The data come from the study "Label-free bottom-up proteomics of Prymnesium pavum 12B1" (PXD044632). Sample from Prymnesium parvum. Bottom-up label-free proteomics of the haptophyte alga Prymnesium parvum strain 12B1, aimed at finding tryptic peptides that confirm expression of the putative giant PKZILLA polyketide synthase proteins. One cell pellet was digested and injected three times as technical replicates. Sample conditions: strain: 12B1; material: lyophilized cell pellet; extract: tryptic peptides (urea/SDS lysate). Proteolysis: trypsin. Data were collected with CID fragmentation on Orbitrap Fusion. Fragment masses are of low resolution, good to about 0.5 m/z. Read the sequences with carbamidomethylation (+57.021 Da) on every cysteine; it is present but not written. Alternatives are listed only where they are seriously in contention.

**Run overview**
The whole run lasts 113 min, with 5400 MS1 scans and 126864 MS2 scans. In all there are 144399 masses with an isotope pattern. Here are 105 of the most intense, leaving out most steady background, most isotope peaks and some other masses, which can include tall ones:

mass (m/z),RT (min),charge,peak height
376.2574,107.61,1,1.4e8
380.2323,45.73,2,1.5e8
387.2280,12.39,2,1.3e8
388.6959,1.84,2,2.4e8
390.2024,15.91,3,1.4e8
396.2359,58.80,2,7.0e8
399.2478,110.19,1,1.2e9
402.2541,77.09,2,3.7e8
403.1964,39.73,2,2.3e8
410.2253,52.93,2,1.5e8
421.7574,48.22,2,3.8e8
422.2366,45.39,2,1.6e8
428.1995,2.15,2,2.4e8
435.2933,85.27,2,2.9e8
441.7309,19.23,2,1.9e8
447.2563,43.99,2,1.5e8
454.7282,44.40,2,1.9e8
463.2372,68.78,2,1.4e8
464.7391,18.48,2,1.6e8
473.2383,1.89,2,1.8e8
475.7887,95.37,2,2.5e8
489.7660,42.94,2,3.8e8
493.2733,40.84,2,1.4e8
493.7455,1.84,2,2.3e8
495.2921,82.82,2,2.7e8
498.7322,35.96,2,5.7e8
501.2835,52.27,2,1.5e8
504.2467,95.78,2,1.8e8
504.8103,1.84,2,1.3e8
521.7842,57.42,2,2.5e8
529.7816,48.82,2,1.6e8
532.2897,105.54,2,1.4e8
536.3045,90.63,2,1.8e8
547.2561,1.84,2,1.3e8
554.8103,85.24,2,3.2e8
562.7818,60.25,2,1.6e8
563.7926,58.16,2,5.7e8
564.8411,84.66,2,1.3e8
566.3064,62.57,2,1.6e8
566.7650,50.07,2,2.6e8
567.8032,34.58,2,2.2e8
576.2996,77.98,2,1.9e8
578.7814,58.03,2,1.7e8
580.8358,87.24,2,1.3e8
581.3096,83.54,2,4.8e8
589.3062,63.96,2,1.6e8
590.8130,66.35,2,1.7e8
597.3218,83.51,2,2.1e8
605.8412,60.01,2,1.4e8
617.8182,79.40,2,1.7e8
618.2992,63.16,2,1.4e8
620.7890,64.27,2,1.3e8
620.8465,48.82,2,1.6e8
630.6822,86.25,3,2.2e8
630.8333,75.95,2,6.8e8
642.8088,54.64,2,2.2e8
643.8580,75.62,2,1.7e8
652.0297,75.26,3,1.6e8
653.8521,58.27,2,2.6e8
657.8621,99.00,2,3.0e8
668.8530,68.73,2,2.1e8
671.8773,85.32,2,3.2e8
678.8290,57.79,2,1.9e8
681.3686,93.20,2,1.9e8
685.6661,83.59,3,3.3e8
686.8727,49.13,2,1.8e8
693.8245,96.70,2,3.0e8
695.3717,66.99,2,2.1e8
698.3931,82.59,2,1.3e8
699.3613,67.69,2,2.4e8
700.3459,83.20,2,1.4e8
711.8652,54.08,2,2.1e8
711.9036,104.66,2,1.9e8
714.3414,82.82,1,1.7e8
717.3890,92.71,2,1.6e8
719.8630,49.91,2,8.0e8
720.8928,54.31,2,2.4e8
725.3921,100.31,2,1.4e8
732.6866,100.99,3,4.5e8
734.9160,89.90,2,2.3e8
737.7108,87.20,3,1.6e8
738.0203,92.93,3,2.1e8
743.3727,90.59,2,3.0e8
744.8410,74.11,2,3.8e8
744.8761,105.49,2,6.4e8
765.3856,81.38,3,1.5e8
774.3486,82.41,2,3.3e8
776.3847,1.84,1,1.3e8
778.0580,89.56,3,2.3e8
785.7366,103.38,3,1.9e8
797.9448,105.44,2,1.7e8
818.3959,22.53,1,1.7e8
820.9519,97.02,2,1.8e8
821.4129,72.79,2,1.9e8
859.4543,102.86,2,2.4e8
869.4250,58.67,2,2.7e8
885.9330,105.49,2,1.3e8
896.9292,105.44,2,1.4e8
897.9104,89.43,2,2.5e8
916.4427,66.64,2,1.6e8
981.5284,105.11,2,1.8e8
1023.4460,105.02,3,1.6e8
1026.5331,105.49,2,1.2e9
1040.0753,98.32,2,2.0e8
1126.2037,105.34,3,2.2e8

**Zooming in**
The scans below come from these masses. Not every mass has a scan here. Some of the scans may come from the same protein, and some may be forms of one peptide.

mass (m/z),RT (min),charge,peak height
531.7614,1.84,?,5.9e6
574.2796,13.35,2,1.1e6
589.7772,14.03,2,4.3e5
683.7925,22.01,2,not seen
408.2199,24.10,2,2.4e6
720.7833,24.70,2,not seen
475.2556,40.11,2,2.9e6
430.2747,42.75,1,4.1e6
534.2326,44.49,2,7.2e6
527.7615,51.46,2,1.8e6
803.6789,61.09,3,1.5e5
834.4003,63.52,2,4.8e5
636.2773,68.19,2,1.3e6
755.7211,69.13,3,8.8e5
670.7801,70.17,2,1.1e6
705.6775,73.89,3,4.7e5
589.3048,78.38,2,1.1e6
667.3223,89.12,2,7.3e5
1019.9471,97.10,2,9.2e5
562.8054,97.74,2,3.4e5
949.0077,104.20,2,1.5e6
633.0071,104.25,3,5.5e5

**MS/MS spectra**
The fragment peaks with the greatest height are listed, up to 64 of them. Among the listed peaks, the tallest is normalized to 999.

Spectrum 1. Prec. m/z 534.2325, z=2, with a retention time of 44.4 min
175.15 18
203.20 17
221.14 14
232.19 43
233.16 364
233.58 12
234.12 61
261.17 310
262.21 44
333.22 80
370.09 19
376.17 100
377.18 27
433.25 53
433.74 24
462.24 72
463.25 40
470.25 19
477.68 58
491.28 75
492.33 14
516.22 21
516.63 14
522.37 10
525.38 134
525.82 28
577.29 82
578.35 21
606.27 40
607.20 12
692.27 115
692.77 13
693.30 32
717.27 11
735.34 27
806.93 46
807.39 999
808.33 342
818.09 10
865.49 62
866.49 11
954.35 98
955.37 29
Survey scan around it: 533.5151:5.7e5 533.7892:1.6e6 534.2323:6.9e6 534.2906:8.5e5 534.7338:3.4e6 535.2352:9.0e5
Matches: {"LFDDDETGR": "very high"}
From: EF-hand domain-containing protein (AB1Y20_002803, A0AB34JCU7)
Fragment assignments: y7 807.39, a2 233.16, y7+i 808.33, b2 261.17, precursor-18^2 525.38, y6 692.27, b3 376.17, y8 954.35, y5 577.29, y3 333.22, b4 491.28, y4 462.24, y8^2 477.68, y2 232.19, b5 606.27, y8+i 955.37, b6 735.34, b3+i 377.18, y1 175.15, b4+i 492.33, b5+i 607.20, b6-18 717.27

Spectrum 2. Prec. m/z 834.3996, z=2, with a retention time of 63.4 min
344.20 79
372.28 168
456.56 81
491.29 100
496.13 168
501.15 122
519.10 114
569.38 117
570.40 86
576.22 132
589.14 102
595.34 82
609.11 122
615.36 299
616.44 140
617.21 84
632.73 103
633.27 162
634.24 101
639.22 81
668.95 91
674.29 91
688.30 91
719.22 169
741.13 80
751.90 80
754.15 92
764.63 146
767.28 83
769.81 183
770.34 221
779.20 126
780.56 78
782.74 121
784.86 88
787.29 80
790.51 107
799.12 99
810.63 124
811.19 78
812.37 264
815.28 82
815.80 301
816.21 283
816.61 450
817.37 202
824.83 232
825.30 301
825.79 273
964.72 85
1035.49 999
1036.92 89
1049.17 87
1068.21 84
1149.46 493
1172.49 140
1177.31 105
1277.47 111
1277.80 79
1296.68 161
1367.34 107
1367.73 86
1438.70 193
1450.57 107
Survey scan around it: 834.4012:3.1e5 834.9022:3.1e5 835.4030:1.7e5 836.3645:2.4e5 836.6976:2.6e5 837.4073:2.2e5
Matches: {"TQAAFNPQNTVYDAK": "very high"}
From: Heat shock protein 70 (AB1Y20_019117, A0AB34JRJ2)
Fragment assignments: y9 1035.49, y10 1149.46, precursor-18^2 825.30, b6-18 615.36, y13 1438.70, b4 372.28, y4 496.13, b6 633.27, y11 1296.68, b11 1172.49, b6-18+i 616.44, b5-18 501.15, b5 519.10, b13 1450.57, a5 491.29, y12 1367.73, y5 595.34, a4 344.20

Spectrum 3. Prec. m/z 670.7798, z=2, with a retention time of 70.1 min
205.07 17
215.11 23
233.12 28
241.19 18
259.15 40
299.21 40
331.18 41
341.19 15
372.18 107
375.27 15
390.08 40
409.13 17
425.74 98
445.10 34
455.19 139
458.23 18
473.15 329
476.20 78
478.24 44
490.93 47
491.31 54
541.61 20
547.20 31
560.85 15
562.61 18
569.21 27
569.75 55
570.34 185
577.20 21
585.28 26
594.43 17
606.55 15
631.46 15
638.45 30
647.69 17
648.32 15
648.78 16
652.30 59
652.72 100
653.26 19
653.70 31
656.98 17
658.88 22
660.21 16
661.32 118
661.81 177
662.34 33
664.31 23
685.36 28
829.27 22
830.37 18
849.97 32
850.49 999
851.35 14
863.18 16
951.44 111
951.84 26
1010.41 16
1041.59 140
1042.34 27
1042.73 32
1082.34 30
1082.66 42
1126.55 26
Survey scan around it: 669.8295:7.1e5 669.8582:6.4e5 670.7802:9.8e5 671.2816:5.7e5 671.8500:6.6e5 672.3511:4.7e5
Matches: {"EEMTPDCFGVR": "very high"}
From: Enoyl reductase (ER) domain-containing protein (AB1Y20_000093, A0AB34K769)
Fragment assignments: y7 850.49, b4-18 473.15, b5-18 570.34, precursor-18^2 661.81, y8 951.44, b3-18 372.18, y7^2 425.74, y8^2 476.20, b4 491.31, y4 478.24, y9 1082.66, y3 331.18, b2 259.15, b3 390.08, y5 638.45, b6-18 685.36, y7+i 851.35

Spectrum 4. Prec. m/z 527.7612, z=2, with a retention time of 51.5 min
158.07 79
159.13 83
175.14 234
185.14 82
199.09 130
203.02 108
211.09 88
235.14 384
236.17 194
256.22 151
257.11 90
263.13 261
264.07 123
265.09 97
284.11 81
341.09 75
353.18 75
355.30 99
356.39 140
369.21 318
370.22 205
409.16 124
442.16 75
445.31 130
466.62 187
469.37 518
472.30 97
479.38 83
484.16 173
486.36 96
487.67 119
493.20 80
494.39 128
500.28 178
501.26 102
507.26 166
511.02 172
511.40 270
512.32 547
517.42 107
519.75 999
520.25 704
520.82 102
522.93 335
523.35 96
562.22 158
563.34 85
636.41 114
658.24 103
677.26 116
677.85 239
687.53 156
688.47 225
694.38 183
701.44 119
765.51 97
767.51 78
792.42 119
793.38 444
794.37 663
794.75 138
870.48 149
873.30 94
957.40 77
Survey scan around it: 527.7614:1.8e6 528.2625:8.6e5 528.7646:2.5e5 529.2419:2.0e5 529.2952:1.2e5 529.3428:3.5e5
Matches: no confident match

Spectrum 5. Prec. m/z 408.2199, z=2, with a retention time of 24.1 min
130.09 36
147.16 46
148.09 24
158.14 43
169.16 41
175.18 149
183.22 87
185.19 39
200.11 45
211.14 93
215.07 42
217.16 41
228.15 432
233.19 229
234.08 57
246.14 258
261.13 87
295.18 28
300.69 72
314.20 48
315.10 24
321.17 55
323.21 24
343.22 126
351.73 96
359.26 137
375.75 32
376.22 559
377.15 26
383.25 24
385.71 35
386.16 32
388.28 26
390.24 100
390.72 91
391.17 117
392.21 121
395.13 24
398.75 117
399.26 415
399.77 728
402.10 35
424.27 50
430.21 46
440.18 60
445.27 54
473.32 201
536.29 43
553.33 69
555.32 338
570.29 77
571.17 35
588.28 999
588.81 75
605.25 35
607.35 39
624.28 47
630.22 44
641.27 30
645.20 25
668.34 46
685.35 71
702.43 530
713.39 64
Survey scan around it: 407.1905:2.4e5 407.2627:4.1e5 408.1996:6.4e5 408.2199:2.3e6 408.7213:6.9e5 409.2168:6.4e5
Matches: {"INDNLAR": "very high"}
From: Sjoegren syndrome nuclear autoantigen 1 (AB1Y20_004359, A0AB34IYM5)
Fragment assignments: y5 588.28, y6 702.43, b2 228.15, precursor-18^2 399.26, y2 246.14, y4 473.32, y1 175.18, y3 359.26, b3 343.22, y6^2 351.73, b2-17 211.14, y6-17 685.35, b5-17 553.33, b4-17 440.18, b6-17 624.28, a2 200.11, y1-17 158.14, b6 641.27

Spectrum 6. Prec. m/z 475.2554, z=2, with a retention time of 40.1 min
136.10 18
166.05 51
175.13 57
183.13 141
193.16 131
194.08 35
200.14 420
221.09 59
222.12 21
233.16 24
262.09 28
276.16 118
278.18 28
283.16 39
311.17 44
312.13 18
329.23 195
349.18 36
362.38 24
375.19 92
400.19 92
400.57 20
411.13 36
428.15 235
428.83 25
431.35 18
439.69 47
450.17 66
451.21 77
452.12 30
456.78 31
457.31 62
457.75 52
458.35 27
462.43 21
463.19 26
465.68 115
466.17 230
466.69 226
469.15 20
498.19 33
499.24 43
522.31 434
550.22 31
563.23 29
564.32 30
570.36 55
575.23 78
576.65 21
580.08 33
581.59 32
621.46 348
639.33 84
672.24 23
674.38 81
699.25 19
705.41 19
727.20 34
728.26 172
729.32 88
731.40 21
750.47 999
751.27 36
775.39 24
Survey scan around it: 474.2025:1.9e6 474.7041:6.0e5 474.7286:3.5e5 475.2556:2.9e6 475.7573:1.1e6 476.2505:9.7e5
Matches: {"AQEVFVTR": "very high"}
From: Enoyl reductase (ER) domain-containing protein (AB1Y20_000093, A0AB34K769)
Fragment assignments: y6 750.47, y4 522.31, b2 200.14, y5 621.46, b4 428.15, precursor-18^2 466.17, b3 329.23, b2-17 183.13, y2 276.16, y3 375.19, a4 400.19, b6 674.38, b5 575.23, y1 175.13, b4-17 411.13, y6+i 751.27, b7 775.39

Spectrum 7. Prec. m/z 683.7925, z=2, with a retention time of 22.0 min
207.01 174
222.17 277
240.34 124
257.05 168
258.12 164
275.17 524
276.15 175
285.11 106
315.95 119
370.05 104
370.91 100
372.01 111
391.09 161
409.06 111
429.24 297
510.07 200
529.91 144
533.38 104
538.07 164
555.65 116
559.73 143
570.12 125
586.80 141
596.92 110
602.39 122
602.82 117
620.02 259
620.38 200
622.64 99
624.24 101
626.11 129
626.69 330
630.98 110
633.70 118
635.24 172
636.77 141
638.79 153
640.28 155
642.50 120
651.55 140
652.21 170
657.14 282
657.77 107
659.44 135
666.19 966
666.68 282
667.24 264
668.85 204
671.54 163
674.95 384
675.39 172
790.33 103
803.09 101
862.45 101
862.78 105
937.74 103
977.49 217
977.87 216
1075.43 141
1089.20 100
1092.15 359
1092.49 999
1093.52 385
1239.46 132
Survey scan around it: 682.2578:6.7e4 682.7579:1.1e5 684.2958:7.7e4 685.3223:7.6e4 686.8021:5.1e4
Matches: {"DAENFREDDQK": "very high"}
From: Heat shock protein 70 (AB1Y20_019117, A0AB34JRJ2)
Fragment assignments: b9 1092.49, y2 275.17, b9+i 1093.52, precursor-18^2 674.95, y10^2 626.69, b8 977.49, b9-17 1075.43, y6 790.33, b7 862.45

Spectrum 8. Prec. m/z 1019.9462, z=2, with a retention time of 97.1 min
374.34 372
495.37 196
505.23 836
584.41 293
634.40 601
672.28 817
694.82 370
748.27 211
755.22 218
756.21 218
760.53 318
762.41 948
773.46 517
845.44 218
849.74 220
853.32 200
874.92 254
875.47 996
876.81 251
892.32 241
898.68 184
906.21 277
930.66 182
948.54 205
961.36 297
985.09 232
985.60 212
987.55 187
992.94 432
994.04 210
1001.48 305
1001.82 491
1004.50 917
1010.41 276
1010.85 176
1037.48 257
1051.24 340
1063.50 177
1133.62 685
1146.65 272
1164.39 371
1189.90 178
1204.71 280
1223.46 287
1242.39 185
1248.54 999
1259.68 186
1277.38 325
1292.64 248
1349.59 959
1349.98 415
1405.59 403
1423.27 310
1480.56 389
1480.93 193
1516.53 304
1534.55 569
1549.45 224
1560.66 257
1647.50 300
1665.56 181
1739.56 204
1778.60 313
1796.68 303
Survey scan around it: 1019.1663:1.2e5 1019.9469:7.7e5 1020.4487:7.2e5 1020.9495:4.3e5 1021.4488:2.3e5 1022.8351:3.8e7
Matches: {"ELGENM[Oxidation]TDEELQEMINK": "very high"}
From: EF-hand domain-containing protein (AB1Y20_002803, A0AB34JCU7)
Fragment assignments: y10 1248.54, y7 875.47, y11 1349.59, y6 762.41, y8 1004.50, y4 505.23, b6-18 672.28, y9 1133.62, y5 634.40, b13 1534.55, b12 1405.59, y3 374.34, b10 1164.39, b11 1277.38, b15 1778.60, y15 1796.68, b8 906.21, y8-17 987.55, b14 1665.56, precursor-18^2 1010.85

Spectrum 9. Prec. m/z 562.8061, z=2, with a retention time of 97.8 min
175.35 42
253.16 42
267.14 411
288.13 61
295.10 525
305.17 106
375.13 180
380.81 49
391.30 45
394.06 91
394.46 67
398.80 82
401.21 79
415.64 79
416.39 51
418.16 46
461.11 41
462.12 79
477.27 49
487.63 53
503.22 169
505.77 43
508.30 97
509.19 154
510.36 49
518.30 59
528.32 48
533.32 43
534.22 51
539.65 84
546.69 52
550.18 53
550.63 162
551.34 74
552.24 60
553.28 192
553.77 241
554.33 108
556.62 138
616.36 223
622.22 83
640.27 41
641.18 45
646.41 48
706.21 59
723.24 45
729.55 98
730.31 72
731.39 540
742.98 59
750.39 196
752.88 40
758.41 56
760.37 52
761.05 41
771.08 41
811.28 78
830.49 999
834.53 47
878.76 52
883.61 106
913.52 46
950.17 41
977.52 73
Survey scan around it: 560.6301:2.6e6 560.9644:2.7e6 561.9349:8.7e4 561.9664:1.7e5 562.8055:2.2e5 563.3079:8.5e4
Matches: {"FFVDLQSIR": "very high"}
From: CBM20 domain-containing protein (AB1Y20_005174, A0AB34J3I5)
Fragment assignments: y7 830.49, y6 731.39, b2 295.10, a2 267.14, precursor-18^2 553.77, y5 616.36, b6 750.39, y3 375.13, y4 503.22, b4 509.19, b3 394.06, b5 622.22, y8 977.52, y2 288.13, b4+i 510.36

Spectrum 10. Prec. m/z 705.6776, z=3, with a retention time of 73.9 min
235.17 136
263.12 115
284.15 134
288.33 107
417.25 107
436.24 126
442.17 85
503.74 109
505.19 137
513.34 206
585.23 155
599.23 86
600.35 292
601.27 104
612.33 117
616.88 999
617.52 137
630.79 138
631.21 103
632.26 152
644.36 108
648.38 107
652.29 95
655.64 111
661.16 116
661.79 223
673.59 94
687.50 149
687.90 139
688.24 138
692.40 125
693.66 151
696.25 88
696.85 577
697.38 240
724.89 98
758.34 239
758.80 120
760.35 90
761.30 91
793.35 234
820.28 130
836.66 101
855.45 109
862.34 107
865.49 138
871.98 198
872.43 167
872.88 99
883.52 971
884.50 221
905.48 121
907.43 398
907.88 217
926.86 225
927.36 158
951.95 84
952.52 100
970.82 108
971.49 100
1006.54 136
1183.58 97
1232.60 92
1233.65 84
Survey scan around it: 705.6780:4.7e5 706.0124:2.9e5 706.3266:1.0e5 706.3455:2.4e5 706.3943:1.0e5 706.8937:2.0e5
Matches: {"DSVAARP[Oxidation]GIPEWQM[Oxidation]QELR": "moderate"}
From: EF-hand domain-containing protein (AB1Y20_002803, A0AB34JCU7), if the peptide is right
Fragment assignments: y9^2 616.88, b9 883.52, y15^2 907.43, b6 600.35, y12^2 758.34, b9+i 884.50, y14^2 871.98, y7 1006.54, b3-18 284.15, y6 820.28, y5 692.40, y7^2 503.74, b17^2 970.82, y3 417.25, y2 288.33, b12^2 648.38, b6+i 601.27, y13^2 836.66, y10^2 673.59, y9 1232.60, b7-17 696.25, b9^2 442.17, y9+i 1233.65

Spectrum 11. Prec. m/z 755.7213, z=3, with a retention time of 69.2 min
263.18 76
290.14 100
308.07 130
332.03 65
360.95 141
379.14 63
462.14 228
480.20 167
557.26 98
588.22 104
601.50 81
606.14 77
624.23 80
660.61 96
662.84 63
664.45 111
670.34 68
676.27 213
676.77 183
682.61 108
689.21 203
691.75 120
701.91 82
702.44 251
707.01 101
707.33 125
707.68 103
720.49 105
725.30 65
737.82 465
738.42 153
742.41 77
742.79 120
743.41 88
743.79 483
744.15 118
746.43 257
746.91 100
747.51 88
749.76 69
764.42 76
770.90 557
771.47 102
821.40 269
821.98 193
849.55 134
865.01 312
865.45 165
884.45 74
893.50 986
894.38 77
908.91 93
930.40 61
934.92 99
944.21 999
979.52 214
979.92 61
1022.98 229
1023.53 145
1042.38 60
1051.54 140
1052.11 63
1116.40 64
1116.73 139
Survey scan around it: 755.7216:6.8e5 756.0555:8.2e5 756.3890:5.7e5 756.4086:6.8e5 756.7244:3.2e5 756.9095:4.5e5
Matches: {"YGSATGSTGPNRPAVFTAVVGQK": "very high"}
From: CBM20 domain-containing protein (AB1Y20_005174, A0AB34J3I5)
Fragment assignments: y19^2 944.21, y18^2 893.50, y15^2 770.90, y17^2 865.01, y16^2 821.40, y7 702.44, y21^2 1022.98, b5-18 462.14, y20^2 979.52, b5 480.20, y11 1116.73, y8 849.55, b3 308.07, b8-18 707.33, y14^2 742.79, y21^3 682.61, b3-18 290.14, y6 601.50, b7 624.23, b9-18 764.42, y18-18^2 884.45, precursor-18^3 749.76, b8 725.30, b4 379.14

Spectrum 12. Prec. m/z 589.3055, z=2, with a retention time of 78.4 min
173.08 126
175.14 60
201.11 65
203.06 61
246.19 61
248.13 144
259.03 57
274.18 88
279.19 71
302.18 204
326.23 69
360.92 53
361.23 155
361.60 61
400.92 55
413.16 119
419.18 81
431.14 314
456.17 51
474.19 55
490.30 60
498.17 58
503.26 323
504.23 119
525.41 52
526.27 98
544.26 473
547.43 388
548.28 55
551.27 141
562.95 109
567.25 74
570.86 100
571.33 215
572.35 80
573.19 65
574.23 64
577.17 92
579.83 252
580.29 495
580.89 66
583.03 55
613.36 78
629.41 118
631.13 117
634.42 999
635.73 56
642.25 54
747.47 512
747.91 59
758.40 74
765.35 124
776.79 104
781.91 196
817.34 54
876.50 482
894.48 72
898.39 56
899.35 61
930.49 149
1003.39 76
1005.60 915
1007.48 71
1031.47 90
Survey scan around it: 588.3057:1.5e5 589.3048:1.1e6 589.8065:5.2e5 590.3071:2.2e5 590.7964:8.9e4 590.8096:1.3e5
Matches: {"TAEEISWITK": "very high"}
From: cGMP-dependent protein kinase (AB1Y20_008845, A0AB34IRN6)
Fragment assignments: y5 634.42, y8 1005.60, y6 747.47, precursor-18^2 580.29, y7 876.50, b5 544.26, y4 547.43, y8^2 503.26, b4 431.14, b3 302.18, y3 361.23, b8 930.49, y2 248.13, b2 173.08, b4-18 413.16, b5-18 526.27, b9 1031.47, a3 274.18, b6-18 613.36, y4+i 548.28, b7 817.34

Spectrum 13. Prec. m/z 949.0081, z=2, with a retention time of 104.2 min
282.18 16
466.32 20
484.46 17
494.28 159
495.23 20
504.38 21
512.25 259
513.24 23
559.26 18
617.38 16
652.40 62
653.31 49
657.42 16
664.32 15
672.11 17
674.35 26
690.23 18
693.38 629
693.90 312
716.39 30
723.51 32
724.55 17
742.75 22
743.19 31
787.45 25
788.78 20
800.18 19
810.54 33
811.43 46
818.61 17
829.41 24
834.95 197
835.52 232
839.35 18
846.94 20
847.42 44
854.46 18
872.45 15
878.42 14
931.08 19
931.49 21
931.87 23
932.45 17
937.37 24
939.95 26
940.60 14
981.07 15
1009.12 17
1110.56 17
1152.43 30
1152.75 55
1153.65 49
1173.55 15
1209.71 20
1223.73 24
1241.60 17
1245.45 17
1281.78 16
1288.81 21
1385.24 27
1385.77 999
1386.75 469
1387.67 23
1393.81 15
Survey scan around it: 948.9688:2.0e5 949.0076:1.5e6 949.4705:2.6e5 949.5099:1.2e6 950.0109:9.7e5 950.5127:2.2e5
Matches: {"LDPSVPPQLYLGLAGSGGR": "high"}
From: Enoyl reductase (ER) domain-containing protein (AB1Y20_000093, A0AB34K769)
Fragment assignments: y14 1385.77, y14^2 693.38, y14+i 1386.75, b5 512.25, y17^2 834.95, b5-18 494.28, y15^2 743.19, y8 674.35, precursor-18^2 939.95, y9 787.45, b11 1223.73, b5+i 513.24, y13 1288.81, y6 504.38, b5-18+i 495.23

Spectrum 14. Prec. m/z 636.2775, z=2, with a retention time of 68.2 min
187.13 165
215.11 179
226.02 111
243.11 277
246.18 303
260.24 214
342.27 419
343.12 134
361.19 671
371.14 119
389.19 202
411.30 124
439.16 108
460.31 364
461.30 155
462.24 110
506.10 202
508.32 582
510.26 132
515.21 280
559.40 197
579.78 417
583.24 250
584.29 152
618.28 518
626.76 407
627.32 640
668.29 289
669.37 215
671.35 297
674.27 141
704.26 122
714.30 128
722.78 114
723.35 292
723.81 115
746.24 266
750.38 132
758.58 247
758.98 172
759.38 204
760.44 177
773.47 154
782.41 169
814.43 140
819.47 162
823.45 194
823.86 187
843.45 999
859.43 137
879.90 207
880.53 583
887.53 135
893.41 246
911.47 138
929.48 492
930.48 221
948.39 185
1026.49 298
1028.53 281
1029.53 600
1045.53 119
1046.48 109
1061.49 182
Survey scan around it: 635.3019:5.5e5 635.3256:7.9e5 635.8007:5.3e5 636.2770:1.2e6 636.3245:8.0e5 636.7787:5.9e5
Matches: {"EIGEGDYFGER": "very high"}
From: cGMP-dependent protein kinase (AB1Y20_008845, A0AB34IRN6)
Fragment assignments: y7 843.45, y3 361.19, precursor-18^2 627.32, y9 1029.53, y4 508.32, y5 671.35, b2 243.11, b6-18 583.24, b8-18 893.41, a2 215.11, b8 911.47, b4-18 411.30

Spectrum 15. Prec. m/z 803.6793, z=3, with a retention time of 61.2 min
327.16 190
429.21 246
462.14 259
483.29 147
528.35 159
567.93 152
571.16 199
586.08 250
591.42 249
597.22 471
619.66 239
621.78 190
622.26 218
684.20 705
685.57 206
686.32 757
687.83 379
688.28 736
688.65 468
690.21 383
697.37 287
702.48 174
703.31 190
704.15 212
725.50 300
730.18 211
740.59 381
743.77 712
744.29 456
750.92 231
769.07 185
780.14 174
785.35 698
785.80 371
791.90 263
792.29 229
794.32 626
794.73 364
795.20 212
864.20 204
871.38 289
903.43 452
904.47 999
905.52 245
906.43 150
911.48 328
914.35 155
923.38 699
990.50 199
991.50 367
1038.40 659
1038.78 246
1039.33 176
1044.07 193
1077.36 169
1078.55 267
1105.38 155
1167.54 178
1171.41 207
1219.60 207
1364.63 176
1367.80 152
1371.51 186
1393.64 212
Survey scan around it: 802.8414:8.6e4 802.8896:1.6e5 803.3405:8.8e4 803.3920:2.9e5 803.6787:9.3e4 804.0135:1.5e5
Matches: {"AMVAGAHSSVMEAEDPTQDGDYK": "high"}
From: cGMP-dependent protein kinase (AB1Y20_008845, A0AB34IRN6)
Fragment assignments: b14^2 686.32, b15^2 743.77, y12^2 684.20, y8 923.38, y9 1038.40, b9-18 794.32, y5 597.22, b10 911.48, y6 or b8 725.50, y11^2 619.66, b16^2 792.29, b13^2 622.26, b12 1171.41, y18^2 990.50, y20^3 703.31, b14 1371.51, y10 1167.54, y22^3 780.14, b6-18 483.29

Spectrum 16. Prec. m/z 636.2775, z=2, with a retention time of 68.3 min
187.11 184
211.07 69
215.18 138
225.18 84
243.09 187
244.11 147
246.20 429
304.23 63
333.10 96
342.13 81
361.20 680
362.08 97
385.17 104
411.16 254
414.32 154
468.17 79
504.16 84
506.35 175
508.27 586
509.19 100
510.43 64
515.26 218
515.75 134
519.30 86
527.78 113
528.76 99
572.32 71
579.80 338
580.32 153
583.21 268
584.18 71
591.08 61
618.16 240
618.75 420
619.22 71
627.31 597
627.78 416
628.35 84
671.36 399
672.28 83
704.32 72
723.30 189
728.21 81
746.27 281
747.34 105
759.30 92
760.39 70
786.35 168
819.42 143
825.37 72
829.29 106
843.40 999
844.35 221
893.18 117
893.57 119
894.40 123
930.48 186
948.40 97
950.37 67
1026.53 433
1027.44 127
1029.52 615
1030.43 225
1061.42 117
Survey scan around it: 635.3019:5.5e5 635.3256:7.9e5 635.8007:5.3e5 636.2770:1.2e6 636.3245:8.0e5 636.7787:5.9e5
The same precursor as scan 14 and at about the same time. The peaks in common include that scan's b2, y3, y4, y5, y7 and y9.
Matches: {"EIGEGDYFGER": "very high"}
From: cGMP-dependent protein kinase (AB1Y20_008845, A0AB34IRN6)
Fragment assignments: y7 843.40, y3 361.20, y9 1029.52, precursor-18^2 627.31, y4 508.27, y5 671.36, b7-18 746.27, b6-18 583.21, b4-18 411.16, y9+i 1030.43, y7+i 844.35, y9^2 515.26, b2 243.09, y6 786.35, a2 215.18, b7-18+i 747.34, y4+i 509.19, y3+i 362.08, b2-18 225.18, y5+i 672.28, b5-18 468.17, y7-18 825.37, b6-18+i 584.18, b9-18 950.37, y2 304.23

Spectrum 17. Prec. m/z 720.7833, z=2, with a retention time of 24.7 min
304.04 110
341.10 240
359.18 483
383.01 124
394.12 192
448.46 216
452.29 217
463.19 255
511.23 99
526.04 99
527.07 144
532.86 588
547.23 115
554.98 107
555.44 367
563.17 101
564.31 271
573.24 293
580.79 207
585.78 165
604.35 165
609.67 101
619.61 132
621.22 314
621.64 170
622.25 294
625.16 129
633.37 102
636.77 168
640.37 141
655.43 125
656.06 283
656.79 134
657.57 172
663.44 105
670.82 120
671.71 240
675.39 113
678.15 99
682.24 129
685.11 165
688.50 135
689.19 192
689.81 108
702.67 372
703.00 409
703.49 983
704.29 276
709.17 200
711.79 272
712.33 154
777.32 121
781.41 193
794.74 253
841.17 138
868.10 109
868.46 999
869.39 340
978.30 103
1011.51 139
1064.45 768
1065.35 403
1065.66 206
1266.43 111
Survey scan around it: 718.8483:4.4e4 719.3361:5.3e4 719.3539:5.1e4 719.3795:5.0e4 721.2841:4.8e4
Matches: {"ESCPVSCGTCGAR": "very high"}
From: Procollagen-proline 4-dioxygenase (AB1Y20_011162, A0AB34INS3)
Fragment assignments: y8 868.46, y10 1064.45, y10^2 532.86, b3-18 359.18, y10+i 1065.35, y8+i 869.39, y6 621.22, b5 573.24, precursor-18^2 711.79, y5 564.31, y4 463.19, y7 781.41, y5-17 547.23, b12 1266.43, b9 978.30

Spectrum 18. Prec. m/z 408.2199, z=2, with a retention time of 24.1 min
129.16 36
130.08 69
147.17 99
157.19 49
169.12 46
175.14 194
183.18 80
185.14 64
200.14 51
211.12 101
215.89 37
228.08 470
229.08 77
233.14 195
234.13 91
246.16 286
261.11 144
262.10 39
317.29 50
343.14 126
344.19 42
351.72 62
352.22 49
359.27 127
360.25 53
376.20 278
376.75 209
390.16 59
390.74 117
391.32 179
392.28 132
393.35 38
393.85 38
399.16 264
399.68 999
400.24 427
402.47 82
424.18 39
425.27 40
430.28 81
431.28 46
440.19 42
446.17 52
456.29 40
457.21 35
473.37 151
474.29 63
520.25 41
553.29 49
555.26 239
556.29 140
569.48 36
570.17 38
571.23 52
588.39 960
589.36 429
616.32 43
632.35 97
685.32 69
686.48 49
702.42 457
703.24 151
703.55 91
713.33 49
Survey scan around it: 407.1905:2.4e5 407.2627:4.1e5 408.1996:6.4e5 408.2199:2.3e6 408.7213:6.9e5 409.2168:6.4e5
The same precursor as scan 5 and at about the same time. Shared peaks include scan 5's b3, y1, y2, y3, y4, y5, y6 and y6^2.
Matches: {"INDNLAR": "very high"}
From: Sjoegren syndrome nuclear autoantigen 1 (AB1Y20_004359, A0AB34IYM5)
Fragment assignments: precursor-18^2 399.68, y5 588.39, b2 228.08, y6 702.42, y5+i 589.36, y2 246.16, y1 175.14, y4 473.37, y6+i 703.24, y3 359.27, b3 343.14, b2-17 211.12, y6-17 685.32, y4+i 474.29, y6^2 351.72, a2 200.14, y1-18 157.19, b5-17 553.29, b4-17 440.19, y4-17 456.29

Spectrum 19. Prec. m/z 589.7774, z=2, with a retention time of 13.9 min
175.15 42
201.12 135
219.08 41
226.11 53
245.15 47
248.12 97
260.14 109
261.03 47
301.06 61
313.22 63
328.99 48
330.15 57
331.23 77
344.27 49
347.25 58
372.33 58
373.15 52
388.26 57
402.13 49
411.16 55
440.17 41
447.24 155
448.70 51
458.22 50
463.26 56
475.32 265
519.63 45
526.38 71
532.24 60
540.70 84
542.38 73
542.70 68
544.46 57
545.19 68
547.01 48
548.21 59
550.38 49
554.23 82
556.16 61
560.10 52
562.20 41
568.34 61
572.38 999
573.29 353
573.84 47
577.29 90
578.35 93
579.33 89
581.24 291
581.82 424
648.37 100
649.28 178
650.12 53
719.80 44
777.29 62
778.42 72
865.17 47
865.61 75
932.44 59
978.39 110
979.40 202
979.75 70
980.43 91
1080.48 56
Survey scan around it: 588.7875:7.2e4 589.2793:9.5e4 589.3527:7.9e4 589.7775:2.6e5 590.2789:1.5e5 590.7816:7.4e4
Matches: {"VTNSEAEEATK": "high"}
From: Bile salt export pump (AB1Y20_017390, A0AB34JN13)
Fragment assignments: b2 201.12, y9 978.39, y6 648.37, y2 248.12, y5 577.29, y10^2 540.70, y7 777.29, b4 402.13

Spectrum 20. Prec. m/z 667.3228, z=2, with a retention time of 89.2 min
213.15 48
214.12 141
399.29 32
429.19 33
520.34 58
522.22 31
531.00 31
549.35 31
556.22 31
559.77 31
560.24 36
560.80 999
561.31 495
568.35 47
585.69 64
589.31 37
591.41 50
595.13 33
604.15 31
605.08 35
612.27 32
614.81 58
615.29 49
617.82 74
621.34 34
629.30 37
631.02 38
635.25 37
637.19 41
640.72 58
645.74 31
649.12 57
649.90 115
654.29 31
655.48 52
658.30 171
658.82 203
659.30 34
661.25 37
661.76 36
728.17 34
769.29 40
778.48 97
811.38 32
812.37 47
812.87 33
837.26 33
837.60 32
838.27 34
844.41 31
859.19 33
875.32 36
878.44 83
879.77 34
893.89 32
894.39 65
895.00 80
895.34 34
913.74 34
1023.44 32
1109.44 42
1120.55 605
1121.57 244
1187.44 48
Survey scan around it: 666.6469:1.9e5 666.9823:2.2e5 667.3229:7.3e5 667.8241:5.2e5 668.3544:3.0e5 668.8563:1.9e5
Matches: {"VNPWDTTELMK": "very high"}
From: CBM20 domain-containing protein (AB1Y20_005174, A0AB34J3I5)
Fragment assignments: y9^2 560.80, y9 1120.55, y9+i 1121.57, precursor-18^2 658.30, b2 214.12, y4 520.34, b10 1187.44, y5 621.34, y7 837.26, b5 612.27, y8 1023.44

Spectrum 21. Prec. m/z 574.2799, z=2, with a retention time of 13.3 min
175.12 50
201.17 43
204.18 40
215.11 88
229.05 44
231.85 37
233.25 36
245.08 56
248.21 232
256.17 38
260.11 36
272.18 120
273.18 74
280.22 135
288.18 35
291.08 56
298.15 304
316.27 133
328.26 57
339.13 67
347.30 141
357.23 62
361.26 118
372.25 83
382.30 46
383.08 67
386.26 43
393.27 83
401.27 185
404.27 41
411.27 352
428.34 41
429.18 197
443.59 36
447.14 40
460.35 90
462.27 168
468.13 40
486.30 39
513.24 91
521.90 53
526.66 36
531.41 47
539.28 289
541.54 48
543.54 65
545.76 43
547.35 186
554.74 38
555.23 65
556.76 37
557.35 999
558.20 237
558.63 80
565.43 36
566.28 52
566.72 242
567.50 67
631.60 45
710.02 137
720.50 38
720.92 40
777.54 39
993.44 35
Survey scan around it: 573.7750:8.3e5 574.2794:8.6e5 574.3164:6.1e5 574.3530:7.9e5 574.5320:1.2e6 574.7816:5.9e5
Matches: no peptide assigned

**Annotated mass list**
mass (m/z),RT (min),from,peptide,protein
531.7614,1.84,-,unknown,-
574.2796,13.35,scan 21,unknown,-
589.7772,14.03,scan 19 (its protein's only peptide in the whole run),VTNSEAEEATK,Bile salt export pump (A0AB34JN13) (rests on one peptide)
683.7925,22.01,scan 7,DAENFREDDQK,Heat shock protein 70 (A0AB34JRJ2)
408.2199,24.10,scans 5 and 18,INDNLAR,Sjoegren syndrome nuclear autoantigen 1 (A0AB34IYM5)
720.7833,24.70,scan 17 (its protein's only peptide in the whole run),ESCPVSCGTCGAR,Procollagen-proline 4-dioxygenase (A0AB34INS3) (rests on one peptide)
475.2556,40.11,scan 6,AQEVFVTR,Enoyl reductase (ER) domain-containing protein (A0AB34K769)
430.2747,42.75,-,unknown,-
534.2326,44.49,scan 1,LFDDDETGR,EF-hand domain-containing protein (A0AB34JCU7)
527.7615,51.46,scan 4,unknown,-
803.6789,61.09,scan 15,AMVAGAHSSVMEAEDPTQDGDYK,cGMP-dependent protein kinase (A0AB34IRN6)
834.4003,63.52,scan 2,TQAAFNPQNTVYDAK,Heat shock protein 70 (A0AB34JRJ2)
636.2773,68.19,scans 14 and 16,EIGEGDYFGER,cGMP-dependent protein kinase (A0AB34IRN6)
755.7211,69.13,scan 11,YGSATGSTGPNRPAVFTAVVGQK,CBM20 domain-containing protein (A0AB34J3I5)
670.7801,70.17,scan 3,EEMTPDCFGVR,Enoyl reductase (ER) domain-containing protein (A0AB34K769)
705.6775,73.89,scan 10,DSVAARP[Oxidation]GIPEWQM[Oxidation]QELR (uncertain),"EF-hand domain-containing protein (A0AB34JCU7), if the peptide is right"
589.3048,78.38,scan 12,TAEEISWITK,cGMP-dependent protein kinase (A0AB34IRN6)
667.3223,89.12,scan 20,VNPWDTTELMK,CBM20 domain-containing protein (A0AB34J3I5)
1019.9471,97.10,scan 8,ELGENM[Oxidation]TDEELQEMINK,EF-hand domain-containing protein (A0AB34JCU7)
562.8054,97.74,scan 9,FFVDLQSIR,CBM20 domain-containing protein (A0AB34J3I5)
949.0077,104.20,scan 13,LDPSVPPQLYLGLAGSGGR,Enoyl reductase (ER) domain-containing protein (A0AB34K769)
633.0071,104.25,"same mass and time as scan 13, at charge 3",LDPSVPPQLYLGLAGSGGR,Enoyl reductase (ER) domain-containing protein (A0AB34K769)

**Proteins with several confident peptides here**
- Scans 1 and 8: 2 peptides of EF-hand domain-containing protein (AB1Y20_002803, A0AB34JCU7). These scans cover residues 159-167 and 179-195 of its 224 residues. Scan 10 may belong here too.
- Scans 2 and 7: 2 peptides of Heat shock protein 70 (AB1Y20_019117, A0AB34JRJ2). These scans cover residues 68-82 and 531-541 of its 643 residues.
- Scans 3, 6 and 13: 3 peptides of Enoyl reductase (ER) domain-containing protein (AB1Y20_000093, A0AB34K769). These scans cover residues 18-25, 31-41 and 125-143 of its 347 residues.
- Scans 9, 11 and 20: 3 peptides of CBM20 domain-containing protein (AB1Y20_005174, A0AB34J3I5). These scans cover residues 557-567, 604-612 and 881-903 of its 975 residues.
- Scans 12, 14, 15 and 16: 3 peptides of cGMP-dependent protein kinase (AB1Y20_008845, A0AB34IRN6). These scans cover residues 170-202 and 387-397 of its 813 residues.